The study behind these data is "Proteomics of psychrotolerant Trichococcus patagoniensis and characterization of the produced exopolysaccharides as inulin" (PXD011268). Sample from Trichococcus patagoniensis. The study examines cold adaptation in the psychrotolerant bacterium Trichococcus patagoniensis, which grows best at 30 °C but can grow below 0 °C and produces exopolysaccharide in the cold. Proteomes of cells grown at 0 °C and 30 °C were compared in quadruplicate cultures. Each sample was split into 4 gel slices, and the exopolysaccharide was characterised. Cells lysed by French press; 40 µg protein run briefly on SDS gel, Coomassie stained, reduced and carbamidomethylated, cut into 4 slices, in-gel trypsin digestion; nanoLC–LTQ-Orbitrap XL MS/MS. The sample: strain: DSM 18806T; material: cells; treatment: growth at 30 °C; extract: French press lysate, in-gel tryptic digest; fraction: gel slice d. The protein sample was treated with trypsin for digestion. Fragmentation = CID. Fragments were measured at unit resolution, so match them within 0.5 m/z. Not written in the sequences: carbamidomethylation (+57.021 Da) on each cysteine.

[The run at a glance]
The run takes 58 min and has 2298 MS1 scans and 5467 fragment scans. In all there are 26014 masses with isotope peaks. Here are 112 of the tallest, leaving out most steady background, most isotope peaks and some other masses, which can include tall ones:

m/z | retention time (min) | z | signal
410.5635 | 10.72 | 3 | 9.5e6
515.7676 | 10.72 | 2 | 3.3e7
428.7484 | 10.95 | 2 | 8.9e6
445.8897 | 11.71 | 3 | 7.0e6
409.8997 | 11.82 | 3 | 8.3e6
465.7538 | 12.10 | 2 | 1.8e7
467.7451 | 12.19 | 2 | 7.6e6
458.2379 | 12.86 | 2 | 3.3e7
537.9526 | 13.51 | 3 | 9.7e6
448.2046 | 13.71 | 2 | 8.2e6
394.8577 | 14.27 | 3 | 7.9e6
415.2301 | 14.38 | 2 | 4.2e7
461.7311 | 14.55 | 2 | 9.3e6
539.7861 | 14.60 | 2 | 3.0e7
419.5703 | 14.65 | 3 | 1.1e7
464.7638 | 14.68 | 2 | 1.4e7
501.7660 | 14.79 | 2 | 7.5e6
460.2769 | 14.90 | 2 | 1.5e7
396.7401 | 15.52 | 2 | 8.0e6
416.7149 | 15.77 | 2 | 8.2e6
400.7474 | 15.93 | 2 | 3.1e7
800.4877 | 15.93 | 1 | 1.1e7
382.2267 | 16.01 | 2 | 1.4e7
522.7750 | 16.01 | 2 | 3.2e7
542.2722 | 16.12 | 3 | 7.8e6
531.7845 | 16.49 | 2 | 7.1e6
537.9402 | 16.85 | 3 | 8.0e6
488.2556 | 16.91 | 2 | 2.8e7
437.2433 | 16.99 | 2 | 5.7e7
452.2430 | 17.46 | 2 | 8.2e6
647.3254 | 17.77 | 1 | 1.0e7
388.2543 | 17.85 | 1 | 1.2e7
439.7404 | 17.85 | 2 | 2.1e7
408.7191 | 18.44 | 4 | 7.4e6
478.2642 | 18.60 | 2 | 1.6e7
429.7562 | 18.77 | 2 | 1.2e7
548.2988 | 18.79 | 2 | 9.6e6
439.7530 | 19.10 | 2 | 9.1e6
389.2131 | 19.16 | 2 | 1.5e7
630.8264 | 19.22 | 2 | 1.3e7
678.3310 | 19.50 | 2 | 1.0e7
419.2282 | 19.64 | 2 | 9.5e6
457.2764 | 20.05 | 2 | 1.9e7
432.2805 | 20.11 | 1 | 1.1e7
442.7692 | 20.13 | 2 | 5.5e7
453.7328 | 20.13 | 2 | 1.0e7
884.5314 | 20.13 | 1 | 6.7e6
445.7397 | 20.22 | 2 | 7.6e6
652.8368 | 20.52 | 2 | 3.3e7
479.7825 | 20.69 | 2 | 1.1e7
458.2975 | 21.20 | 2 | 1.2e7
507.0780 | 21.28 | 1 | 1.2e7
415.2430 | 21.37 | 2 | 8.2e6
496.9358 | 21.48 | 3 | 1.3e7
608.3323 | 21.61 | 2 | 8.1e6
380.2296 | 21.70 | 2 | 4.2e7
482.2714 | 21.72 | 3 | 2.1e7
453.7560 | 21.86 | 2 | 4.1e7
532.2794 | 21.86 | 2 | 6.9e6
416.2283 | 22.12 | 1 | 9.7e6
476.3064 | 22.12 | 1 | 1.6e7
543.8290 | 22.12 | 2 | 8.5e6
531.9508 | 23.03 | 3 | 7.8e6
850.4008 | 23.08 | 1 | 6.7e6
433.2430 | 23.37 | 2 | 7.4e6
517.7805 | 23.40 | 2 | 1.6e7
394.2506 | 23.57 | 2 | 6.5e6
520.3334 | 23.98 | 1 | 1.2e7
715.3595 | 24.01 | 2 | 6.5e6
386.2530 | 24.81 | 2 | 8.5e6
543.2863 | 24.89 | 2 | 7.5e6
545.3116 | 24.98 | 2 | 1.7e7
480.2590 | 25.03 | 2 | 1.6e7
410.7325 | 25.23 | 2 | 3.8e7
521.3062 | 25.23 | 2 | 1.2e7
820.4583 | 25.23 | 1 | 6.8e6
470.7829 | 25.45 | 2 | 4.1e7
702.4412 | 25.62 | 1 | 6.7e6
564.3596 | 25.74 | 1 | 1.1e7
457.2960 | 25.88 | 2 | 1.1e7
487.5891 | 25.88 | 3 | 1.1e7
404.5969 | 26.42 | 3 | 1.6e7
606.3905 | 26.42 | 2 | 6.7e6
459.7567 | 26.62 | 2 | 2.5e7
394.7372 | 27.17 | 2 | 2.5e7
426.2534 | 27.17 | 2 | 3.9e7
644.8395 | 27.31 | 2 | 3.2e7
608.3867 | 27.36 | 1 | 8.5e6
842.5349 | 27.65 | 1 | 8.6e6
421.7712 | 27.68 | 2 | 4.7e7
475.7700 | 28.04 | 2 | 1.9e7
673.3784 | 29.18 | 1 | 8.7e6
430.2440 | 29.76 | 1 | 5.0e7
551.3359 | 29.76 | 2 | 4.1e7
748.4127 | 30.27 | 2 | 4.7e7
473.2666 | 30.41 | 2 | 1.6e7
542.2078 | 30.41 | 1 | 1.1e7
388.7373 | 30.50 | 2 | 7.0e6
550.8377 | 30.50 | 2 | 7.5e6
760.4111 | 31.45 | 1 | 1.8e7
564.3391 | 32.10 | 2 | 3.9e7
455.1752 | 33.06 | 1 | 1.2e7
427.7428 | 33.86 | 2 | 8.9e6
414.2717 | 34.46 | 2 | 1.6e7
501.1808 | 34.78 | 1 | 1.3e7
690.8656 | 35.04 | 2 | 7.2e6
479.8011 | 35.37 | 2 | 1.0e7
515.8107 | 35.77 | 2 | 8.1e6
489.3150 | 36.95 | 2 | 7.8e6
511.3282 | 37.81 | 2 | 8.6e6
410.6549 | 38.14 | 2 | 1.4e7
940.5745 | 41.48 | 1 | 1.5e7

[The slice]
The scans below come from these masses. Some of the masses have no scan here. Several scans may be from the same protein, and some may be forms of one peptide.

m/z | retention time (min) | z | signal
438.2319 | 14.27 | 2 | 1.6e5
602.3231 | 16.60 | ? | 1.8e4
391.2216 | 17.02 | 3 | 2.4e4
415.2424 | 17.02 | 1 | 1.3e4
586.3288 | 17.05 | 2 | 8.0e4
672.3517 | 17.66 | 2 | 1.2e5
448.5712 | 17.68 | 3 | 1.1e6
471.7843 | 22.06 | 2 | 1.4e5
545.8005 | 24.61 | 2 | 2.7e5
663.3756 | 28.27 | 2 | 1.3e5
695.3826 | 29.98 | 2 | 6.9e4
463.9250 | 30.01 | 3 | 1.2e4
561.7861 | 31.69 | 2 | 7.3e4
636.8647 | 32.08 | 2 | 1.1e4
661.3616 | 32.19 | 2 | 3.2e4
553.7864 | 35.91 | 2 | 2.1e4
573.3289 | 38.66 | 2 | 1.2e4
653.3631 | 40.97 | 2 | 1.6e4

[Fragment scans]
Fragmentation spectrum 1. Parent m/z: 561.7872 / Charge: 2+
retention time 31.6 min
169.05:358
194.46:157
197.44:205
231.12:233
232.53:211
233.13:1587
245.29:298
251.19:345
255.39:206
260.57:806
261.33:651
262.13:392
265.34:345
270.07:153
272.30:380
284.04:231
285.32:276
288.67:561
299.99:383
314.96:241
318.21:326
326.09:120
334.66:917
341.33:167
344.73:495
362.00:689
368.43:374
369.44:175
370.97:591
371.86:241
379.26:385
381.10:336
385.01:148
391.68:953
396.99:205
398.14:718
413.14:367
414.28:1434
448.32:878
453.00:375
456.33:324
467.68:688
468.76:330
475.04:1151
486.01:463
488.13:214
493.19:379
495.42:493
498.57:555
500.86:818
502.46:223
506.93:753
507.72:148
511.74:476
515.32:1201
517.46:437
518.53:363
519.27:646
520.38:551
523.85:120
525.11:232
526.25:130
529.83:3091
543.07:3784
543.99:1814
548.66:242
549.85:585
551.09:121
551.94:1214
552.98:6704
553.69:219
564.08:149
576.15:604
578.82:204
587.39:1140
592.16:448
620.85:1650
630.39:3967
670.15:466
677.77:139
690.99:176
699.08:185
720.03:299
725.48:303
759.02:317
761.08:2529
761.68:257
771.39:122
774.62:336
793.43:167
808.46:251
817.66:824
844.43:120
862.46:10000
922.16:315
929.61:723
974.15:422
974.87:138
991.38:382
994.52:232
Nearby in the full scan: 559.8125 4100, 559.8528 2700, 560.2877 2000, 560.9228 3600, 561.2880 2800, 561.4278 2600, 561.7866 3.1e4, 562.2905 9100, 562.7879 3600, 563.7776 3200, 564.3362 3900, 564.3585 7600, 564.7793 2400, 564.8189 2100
Ion assignments:
515.32 → y4
630.39 → y5 +D
862.46 → y7 +TM
493.19 → b4
233.13 → a2
552.98 → precursor-H2O^2
Sequence: M[Oxidation]ITMDNIIR
Est. probability: 0.98

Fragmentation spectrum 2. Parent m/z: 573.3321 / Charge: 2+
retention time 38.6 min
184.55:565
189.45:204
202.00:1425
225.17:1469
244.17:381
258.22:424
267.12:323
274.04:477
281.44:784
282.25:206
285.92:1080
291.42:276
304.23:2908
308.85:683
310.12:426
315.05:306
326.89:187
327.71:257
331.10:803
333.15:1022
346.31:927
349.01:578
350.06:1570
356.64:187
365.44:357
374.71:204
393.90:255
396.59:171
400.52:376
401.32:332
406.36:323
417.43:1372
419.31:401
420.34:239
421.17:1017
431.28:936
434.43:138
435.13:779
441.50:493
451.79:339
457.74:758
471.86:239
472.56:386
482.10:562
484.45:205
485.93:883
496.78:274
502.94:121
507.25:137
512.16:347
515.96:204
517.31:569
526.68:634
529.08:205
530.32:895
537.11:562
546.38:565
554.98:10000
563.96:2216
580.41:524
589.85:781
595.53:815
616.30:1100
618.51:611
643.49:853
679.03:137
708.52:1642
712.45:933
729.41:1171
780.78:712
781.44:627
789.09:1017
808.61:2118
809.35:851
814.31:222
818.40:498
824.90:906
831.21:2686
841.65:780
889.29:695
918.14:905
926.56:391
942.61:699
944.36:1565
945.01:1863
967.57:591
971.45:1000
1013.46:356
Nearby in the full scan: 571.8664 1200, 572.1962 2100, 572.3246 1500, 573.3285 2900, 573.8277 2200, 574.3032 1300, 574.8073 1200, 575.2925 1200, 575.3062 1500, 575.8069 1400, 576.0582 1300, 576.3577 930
Ion assignments:
304.23 → y2 +ER
417.43 → y3 +L
530.32 → y4 +L
643.49 → y5 +L
944.36 → y8 +LST
202.00 → b2 +SN
315.05 → b3 +L
616.30 → b6 +STL
729.41 → b7 +L
971.45 → b9 +LE
926.56 → y8-H2O
712.45 → b7-NH3
Sequence: SNLSTLLLER
Est. probability: 0.99

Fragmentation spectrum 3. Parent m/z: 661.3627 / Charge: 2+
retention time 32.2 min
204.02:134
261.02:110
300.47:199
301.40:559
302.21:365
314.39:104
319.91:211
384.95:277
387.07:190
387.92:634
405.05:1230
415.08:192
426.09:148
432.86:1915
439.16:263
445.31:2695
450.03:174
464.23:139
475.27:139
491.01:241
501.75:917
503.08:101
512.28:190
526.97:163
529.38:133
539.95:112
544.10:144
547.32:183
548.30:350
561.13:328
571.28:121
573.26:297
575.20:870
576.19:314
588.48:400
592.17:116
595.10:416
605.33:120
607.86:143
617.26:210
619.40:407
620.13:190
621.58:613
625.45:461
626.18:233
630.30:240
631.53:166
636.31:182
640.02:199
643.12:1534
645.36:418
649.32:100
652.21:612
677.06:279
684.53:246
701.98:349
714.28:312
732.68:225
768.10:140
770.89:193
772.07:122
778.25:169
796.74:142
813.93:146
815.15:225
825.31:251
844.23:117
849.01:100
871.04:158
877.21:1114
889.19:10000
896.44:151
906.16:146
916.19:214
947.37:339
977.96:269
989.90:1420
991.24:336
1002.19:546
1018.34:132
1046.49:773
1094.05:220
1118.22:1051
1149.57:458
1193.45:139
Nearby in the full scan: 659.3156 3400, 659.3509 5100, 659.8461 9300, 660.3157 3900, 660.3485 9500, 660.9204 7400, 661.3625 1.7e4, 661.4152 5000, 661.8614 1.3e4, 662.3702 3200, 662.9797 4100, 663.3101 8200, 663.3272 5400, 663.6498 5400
Ion assignments:
889.19 → y8
1002.19 → y9 +L
501.75 → y9^2
1149.57 → y10 +F
575.20 → y10^2
319.91 → b3 +ATF
432.86 → b4 +L
677.06 → b6 +PM[Oxidation]
877.21 → b8 +TV
1118.22 → b10 +IQ
405.05 → a4
445.31 → y8^2 or y4
652.21 → precursor-H2O^2
Sequence: ATFLPM[Oxidation]TVIQGK
Est. probability: 0.99

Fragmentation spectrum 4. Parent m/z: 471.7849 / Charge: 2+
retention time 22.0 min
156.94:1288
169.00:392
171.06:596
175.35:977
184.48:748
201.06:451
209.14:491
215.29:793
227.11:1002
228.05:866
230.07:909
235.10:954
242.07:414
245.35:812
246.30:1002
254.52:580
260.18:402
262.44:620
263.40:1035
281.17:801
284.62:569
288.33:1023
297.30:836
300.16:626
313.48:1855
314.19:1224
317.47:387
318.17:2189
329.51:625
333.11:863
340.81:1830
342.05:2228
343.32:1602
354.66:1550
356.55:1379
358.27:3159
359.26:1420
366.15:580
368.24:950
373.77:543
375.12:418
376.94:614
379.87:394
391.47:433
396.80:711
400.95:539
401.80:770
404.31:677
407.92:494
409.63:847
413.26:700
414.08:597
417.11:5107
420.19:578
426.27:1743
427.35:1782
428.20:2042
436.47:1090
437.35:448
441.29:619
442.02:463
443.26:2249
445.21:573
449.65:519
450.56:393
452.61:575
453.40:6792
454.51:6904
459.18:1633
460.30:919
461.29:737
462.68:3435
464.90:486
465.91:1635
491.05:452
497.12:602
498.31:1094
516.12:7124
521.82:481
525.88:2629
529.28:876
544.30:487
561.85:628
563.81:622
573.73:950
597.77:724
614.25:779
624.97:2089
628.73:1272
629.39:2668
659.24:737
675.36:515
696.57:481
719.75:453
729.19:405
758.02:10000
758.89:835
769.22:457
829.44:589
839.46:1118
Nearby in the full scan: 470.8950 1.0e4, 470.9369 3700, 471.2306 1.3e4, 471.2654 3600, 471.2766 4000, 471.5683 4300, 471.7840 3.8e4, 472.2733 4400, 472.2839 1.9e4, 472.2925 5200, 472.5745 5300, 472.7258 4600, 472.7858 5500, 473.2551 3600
Ion assignments:
318.17 → y3 +NGK
417.11 → y4 +V
516.12 → y5 +V
629.39 → y6 +L
758.02 → y7 +E
829.44 → y8 +A
314.19 → b3 +LAE
156.94 → a2
462.68 → precursor-H2O^2
758.89 → y7+i
Sequence: LAELVVNGK
Est. probability: 0.99

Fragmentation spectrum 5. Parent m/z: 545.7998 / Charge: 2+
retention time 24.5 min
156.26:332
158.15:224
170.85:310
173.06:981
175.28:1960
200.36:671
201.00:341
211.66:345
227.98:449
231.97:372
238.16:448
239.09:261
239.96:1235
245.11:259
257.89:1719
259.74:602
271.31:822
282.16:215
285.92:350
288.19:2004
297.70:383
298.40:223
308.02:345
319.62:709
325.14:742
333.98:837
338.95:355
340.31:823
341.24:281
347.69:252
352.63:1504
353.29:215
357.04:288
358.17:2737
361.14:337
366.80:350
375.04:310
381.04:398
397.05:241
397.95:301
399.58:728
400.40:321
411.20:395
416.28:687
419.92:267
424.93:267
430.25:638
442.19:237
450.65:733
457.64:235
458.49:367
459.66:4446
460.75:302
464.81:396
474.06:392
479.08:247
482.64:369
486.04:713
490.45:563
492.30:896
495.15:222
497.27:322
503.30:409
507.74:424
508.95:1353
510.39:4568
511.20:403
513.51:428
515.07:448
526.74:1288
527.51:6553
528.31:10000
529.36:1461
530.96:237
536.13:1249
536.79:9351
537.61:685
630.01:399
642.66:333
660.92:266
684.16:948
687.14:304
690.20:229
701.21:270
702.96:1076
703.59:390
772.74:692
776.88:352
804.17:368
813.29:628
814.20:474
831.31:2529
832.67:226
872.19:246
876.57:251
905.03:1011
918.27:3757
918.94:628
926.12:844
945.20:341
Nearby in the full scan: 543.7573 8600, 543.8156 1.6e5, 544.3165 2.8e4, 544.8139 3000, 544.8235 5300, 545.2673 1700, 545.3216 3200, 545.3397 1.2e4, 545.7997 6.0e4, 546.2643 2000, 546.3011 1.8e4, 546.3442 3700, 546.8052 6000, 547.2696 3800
Ion assignments: none made
Sequence: no reliable match

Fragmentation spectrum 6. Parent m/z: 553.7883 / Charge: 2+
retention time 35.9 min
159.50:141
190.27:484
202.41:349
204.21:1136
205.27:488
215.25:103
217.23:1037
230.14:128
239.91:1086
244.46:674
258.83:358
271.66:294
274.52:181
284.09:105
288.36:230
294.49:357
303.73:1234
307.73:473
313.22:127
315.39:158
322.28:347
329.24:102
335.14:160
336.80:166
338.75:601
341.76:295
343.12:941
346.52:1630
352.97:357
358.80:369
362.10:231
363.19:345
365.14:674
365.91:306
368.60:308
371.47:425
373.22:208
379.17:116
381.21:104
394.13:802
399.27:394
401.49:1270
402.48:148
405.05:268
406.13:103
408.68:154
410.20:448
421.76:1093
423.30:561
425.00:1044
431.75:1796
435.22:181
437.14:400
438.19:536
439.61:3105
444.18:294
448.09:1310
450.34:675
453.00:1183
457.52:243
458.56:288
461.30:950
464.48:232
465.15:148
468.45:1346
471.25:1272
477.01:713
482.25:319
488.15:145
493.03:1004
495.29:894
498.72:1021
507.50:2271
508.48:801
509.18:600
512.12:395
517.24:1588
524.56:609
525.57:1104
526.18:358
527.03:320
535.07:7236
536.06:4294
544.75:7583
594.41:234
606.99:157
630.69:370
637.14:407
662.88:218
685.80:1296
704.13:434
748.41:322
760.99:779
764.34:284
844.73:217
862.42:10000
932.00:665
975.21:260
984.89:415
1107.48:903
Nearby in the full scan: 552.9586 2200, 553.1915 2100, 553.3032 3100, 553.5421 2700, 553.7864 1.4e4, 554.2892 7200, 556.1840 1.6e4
Ion assignments:
288.36 → y2 +IR
401.49 → y3 +I
862.42 → y7
431.75 → y7^2
346.52 → b3 +MIT
844.73 → y7-H2O
217.23 → a2
544.75 → precursor-H2O^2
402.48 → y3+i
Sequence: MITMDNIIR
Est. probability: 0.90

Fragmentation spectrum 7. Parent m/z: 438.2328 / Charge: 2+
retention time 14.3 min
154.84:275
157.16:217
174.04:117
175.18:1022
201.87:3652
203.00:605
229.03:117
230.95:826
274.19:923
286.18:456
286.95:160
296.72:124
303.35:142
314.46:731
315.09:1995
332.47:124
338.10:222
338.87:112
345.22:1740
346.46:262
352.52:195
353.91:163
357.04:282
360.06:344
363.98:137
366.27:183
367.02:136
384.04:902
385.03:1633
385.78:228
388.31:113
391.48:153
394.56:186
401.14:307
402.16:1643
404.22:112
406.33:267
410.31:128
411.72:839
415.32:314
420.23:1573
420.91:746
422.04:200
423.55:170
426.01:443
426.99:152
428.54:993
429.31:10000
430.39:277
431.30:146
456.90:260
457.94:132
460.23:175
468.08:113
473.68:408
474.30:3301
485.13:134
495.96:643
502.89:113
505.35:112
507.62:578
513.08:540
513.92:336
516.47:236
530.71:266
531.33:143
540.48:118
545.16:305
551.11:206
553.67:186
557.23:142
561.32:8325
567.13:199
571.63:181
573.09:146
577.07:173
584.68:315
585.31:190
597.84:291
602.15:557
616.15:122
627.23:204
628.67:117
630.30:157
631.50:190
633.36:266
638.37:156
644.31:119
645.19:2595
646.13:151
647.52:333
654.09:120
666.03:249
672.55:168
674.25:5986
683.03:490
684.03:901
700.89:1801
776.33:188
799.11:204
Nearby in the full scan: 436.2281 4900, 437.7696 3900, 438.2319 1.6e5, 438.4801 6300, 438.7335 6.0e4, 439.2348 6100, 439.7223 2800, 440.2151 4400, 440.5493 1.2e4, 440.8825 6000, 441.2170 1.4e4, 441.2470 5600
Ion assignments:
175.18 → y1 +R
274.19 → y2 +V
345.22 → y3 +A
474.30 → y4 +E
561.32 → y5 +S
674.25 → y6 +L
201.87 → b2 +SN
315.09 → b3 +L
402.16 → b4 +S
602.15 → b6 +EA
157.16 → y1-H2O
384.04 → b4-H2O
385.03 → b4-NH3
429.31 → precursor-H2O^2
Sequence: SNLSEAVR
Est. probability: 0.99

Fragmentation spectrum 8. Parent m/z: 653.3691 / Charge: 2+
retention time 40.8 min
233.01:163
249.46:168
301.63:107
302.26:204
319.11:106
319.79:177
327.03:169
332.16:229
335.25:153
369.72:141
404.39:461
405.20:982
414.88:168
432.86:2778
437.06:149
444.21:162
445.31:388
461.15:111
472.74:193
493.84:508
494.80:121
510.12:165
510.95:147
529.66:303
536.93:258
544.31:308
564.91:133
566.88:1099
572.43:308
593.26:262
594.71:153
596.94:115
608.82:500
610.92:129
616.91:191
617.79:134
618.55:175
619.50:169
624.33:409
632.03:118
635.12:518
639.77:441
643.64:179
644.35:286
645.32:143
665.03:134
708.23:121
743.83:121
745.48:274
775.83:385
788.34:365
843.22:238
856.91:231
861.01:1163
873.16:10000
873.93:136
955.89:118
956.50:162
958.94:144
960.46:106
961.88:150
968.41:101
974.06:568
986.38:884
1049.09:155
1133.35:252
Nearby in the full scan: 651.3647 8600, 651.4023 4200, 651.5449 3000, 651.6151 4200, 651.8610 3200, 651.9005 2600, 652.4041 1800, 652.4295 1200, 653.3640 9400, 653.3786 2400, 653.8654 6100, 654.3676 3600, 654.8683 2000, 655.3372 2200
Relative to scan 3, the neutral mass is about 15.99 Da lighter. Shared peaks include that scan's b4. Shifted by that mass, divided by the ion's charge: scan 3's b8 to 861.01, y8 to 873.16, y9 to 986.38, y9^2 to 493.84, y10 to 1133.35.
Ion assignments:
332.16 → y3 +QGK
544.31 → y5 +VI
873.16 → y8 +PMT
986.38 → y9 +L
493.84 → y9^2
1133.35 → y10 +F
566.88 → y10^2
432.86 → b4
861.01 → b8
843.22 → b8-H2O
405.20 → a4
Sequence: ATFLPMTVIQGK
Est. probability: 0.99

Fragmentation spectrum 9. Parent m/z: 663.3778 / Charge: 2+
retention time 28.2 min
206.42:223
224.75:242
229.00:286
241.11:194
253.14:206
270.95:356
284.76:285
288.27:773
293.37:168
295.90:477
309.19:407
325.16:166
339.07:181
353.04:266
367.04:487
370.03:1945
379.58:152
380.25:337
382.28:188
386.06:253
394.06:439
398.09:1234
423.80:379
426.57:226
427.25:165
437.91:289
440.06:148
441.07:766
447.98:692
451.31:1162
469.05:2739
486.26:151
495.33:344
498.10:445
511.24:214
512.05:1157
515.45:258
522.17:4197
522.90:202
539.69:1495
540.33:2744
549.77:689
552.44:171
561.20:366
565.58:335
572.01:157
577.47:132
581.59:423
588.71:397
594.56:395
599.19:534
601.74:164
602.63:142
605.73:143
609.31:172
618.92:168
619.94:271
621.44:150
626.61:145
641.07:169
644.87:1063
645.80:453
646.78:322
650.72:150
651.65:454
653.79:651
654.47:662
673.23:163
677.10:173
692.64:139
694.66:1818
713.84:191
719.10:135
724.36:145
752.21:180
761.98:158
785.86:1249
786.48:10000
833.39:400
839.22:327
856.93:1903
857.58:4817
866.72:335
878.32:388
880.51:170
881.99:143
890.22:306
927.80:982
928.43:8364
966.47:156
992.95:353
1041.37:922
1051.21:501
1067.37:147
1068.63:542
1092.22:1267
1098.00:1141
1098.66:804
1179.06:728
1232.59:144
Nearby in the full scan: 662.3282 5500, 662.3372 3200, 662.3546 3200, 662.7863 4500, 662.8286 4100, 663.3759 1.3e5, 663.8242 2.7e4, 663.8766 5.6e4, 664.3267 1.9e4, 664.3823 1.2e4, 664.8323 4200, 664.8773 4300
Ion assignments:
447.98 → y4
561.20 → y5 +I
786.48 → y7 +PQ
857.58 → y8 +A
928.43 → y9 +A
1041.37 → y10 +L
1098.66 → y11 +G
549.77 → y11^2
398.09 → b5
469.05 → b6 +A
540.33 → b7 +A
878.32 → b10 +PQI
380.25 → b5-H2O
451.31 → b6-H2O
522.17 → b7-H2O
370.03 → a5
441.07 → a6
Sequence: AGVGLAAPQIDVSK
Est. probability: 0.99

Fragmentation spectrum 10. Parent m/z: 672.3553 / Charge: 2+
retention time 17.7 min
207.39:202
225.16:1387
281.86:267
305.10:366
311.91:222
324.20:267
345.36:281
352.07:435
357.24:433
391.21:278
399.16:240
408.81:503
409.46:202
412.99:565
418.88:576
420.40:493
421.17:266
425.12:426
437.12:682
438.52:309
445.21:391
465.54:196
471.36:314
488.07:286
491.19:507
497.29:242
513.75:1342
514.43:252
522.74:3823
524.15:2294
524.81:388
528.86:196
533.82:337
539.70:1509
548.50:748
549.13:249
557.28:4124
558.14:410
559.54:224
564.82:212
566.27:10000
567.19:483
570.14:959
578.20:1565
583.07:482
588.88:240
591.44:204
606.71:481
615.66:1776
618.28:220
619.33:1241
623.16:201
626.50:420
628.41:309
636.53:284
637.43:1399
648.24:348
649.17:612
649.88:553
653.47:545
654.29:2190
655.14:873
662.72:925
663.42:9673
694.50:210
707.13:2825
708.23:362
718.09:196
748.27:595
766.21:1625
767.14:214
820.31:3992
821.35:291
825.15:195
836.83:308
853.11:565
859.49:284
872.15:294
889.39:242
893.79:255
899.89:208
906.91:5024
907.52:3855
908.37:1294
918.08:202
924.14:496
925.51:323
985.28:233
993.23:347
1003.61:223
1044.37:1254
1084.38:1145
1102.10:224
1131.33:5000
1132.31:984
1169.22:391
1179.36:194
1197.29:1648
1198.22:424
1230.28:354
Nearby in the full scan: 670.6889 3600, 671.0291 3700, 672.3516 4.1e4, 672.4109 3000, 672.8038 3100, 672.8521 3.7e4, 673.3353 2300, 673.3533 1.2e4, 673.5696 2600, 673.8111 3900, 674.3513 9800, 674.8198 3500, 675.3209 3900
Ion assignments:
491.19 → y4
578.20 → y5 +S
707.13 → y6 +E
820.31 → y7 +I
907.52 → y8 +S
1044.37 → y9 +H
522.74 → y9^2
1131.33 → y10 +S
566.27 → y10^2
615.66 → y11^2 +V
437.12 → b4
524.15 → b5 +S
637.43 → b6 +I
766.21 → b7 +E
1084.38 → b10 +SAC
1197.29 → b11 +L
889.39 → y8-H2O
513.75 → y9-H2O^2
557.28 → y10-H2O^2
619.33 → b6-H2O
748.27 → b7-H2O
1179.36 → b11-H2O
663.42 → precursor-H2O^2
708.23 → y6+i
767.14 → b7+i
821.35 → y7+i
908.37 → y8+i
1132.31 → y10+i
1198.22 → b11+i
Sequence: IVSHSIESACLK
Est. probability: 0.99

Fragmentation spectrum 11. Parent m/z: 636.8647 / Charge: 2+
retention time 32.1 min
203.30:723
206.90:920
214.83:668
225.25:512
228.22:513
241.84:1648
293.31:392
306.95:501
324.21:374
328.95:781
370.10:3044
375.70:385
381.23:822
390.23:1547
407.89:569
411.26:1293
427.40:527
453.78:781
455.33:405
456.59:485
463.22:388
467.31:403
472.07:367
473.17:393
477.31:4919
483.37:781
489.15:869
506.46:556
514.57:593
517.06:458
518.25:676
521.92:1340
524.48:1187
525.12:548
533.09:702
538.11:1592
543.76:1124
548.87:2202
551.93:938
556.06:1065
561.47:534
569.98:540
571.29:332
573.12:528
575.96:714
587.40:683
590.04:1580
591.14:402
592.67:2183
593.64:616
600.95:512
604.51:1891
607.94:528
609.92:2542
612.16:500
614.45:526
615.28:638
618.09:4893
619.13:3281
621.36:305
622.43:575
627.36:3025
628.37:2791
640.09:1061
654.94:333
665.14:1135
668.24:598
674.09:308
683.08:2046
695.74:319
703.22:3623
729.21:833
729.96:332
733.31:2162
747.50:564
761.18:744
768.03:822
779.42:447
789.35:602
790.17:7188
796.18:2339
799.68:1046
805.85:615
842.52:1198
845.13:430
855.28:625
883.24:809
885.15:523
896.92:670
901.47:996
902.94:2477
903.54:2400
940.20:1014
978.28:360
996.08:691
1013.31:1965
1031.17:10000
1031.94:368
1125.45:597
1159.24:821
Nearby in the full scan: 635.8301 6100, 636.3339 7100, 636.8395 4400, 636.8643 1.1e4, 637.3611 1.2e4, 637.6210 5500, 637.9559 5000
Ion assignments:
477.31 → y5
590.04 → y6 +L
703.22 → y7 +L
790.17 → y8 +S
1031.17 → y10 +QL
1159.24 → y11 +Q
241.84 → b2 +LQ
370.10 → b3 +Q
569.98 → b5 +LS
683.08 → b6 +L
796.18 → b7 +L
883.24 → b8 +S
940.20 → b9 +G
573.12 → y6-NH3
1013.31 → y10-H2O
551.93 → b5-H2O
665.14 → b6-H2O
627.36 → precursor-H2O^2
591.14 → y6+i
Sequence: LQQLSLLSGGEK
Est. probability: 0.99

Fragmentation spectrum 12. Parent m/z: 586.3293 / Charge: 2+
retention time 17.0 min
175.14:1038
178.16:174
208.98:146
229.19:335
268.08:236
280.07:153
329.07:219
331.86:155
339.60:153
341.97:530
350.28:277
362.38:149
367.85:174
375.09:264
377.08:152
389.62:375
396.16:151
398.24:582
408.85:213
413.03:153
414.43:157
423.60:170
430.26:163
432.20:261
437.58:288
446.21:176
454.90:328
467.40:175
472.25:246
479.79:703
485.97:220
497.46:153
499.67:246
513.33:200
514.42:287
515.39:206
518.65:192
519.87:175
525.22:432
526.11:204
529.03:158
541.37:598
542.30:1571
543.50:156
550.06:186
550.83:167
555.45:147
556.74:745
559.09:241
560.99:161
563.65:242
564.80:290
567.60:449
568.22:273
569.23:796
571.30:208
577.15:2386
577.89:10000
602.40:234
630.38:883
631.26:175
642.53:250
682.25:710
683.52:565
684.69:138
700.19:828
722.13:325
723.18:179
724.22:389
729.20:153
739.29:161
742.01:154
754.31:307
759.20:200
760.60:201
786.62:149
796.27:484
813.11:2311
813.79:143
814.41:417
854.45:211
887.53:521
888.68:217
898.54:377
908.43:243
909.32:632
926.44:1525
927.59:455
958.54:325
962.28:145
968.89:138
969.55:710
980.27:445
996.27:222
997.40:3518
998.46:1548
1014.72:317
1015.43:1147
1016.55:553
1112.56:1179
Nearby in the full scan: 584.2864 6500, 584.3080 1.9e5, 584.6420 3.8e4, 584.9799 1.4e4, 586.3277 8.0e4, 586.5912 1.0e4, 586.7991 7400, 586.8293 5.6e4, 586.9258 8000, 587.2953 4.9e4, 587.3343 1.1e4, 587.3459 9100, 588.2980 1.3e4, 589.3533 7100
Ion assignments:
175.14 → y1 +R
472.25 → y4 +LLA
630.38 → y6 +AS
887.53 → y8 +QE
1015.43 → y9 +Q
542.30 → b4
700.19 → b6 +AS
813.11 → b7 +L
926.44 → b8 +L
997.40 → b9 +A
541.37 → y5-H2O
268.08 → b2-NH3
525.22 → b4-NH3
682.25 → b6-H2O
796.27 → b7-NH3
908.43 → b8-H2O
909.32 → b8-NH3
577.15 → precursor-H2O^2
526.11 → b4-NH3+i
543.50 → b4+i
631.26 → y6+i
888.68 → y8+i
927.59 → b8+i
998.46 → b9+i
1016.55 → y9+i
Sequence: RQQEASLLAR
Est. probability: 0.99

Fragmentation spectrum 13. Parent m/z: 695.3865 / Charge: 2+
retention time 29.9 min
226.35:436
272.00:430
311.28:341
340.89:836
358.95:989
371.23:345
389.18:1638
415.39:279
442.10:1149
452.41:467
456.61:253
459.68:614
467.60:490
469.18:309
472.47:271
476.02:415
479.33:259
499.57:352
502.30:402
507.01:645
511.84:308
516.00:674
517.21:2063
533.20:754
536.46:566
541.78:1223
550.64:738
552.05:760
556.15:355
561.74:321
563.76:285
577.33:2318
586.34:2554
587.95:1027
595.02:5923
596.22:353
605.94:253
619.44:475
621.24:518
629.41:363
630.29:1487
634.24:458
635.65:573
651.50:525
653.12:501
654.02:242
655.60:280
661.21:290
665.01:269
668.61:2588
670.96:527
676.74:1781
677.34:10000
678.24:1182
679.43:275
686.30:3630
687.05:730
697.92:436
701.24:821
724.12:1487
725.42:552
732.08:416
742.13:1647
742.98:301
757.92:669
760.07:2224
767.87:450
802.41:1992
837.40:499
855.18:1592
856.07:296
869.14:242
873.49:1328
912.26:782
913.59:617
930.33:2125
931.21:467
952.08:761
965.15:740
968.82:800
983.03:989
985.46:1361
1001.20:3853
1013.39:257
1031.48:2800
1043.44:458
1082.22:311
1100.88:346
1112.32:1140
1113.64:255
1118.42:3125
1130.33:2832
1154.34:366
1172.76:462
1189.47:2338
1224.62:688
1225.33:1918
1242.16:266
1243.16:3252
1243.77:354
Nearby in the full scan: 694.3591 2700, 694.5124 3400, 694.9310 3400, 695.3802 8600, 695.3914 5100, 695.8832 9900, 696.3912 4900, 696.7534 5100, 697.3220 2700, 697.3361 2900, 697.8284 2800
Ion assignments:
389.18 → y3 +ELK
517.21 → y4 +Q
630.29 → y5 +L
701.24 → y6 +A
802.41 → y7 +T
930.33 → y8 +Q
1031.48 → y9 +T
1118.42 → y10 +S
1189.47 → y11 +A
595.02 → y11^2
272.00 → b3 +SLA
358.95 → b4 +S
587.95 → b6 +TQ
760.07 → b8 +TA
873.49 → b9 +L
1001.20 → b10 +Q
1130.33 → b11 +E
912.26 → y8-H2O
1013.39 → y9-H2O
586.34 → y11-H2O^2
340.89 → b4-H2O
442.10 → b5-H2O
742.13 → b8-H2O
855.18 → b9-H2O
1112.32 → b11-H2O
686.30 → precursor-H2O^2
742.98 → b8-H2O+i
856.07 → b9-H2O+i
931.21 → y8+i
Sequence: SLASTQTALQELK
Est. probability: 0.99

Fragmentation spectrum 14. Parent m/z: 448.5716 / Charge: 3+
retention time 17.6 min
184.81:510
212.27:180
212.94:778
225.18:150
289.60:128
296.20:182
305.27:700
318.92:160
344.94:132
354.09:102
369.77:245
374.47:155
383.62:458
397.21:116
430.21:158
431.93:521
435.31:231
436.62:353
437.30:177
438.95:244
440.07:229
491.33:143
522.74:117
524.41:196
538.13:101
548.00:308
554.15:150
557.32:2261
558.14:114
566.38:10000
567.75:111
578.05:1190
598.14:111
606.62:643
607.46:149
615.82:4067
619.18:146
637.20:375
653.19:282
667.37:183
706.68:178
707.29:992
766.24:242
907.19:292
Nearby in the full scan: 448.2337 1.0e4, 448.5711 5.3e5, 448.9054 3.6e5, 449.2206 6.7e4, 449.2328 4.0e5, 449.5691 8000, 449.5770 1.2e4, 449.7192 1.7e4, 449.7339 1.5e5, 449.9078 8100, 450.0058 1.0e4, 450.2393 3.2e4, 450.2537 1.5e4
The same neutral mass as scan 10, at another charge and at about the same time. Shared peaks include scan 10's b6, b7, y5, y6, y8, y10^2 and y11^2.
Ion assignments:
578.05 → y5
707.29 → y6 +E
907.19 → y8 +SI
566.38 → y10^2 +SH
615.82 → y11^2 +V
212.94 → b2 +IV
637.20 → b6
766.24 → b7 +E
383.62 → b7^2
557.32 → y10-H2O^2
606.62 → y11-H2O^2
Sequence: IVSHSIESACLK
Est. probability: 0.99

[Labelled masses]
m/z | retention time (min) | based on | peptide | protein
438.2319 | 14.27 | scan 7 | SNLSEAVR | smc
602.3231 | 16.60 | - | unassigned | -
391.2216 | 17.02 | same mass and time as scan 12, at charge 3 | RQQEASLLAR | smc
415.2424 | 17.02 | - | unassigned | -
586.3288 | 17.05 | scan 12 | RQQEASLLAR | smc
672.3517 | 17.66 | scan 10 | IVSHSIESACLK | def
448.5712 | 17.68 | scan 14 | IVSHSIESACLK | def
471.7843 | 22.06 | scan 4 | LAELVVNGK | UPF0251 protein C8U37_10850 (A0A2T5IL03)
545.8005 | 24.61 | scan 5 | unassigned | -
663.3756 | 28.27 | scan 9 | AGVGLAAPQIDVSK | def
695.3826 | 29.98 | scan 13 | SLASTQTALQELK | smc
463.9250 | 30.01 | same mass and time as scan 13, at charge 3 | SLASTQTALQELK | smc
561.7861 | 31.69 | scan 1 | M[Oxidation]ITMDNIIR | def
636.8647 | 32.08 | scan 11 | LQQLSLLSGGEK | smc
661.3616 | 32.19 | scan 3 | ATFLPM[Oxidation]TVIQGK | smc
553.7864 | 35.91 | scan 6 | MITMDNIIR | def
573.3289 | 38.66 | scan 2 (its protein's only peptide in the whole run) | SNLSTLLLER | Thioredoxin reductase (A0A2T5IMF8) (rests on one peptide)
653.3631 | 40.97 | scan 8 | ATFLPMTVIQGK | smc

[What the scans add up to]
- Scans 1, 6, 9, 10 and 14: 3 peptides of Peptide deformylase (def, A0A2T5IRD1). These scans cover residues 1-9, 57-70 and 97-108 of its 186 residues.
- Scans 3, 7, 8, 11, 12 and 13: 5 peptides of Chromosome partition protein Smc (smc, A0A2T5IAD7). These scans cover residues 38-45, 261-273, 572-583, 667-676 and 1084-1095 of its 1186 residues.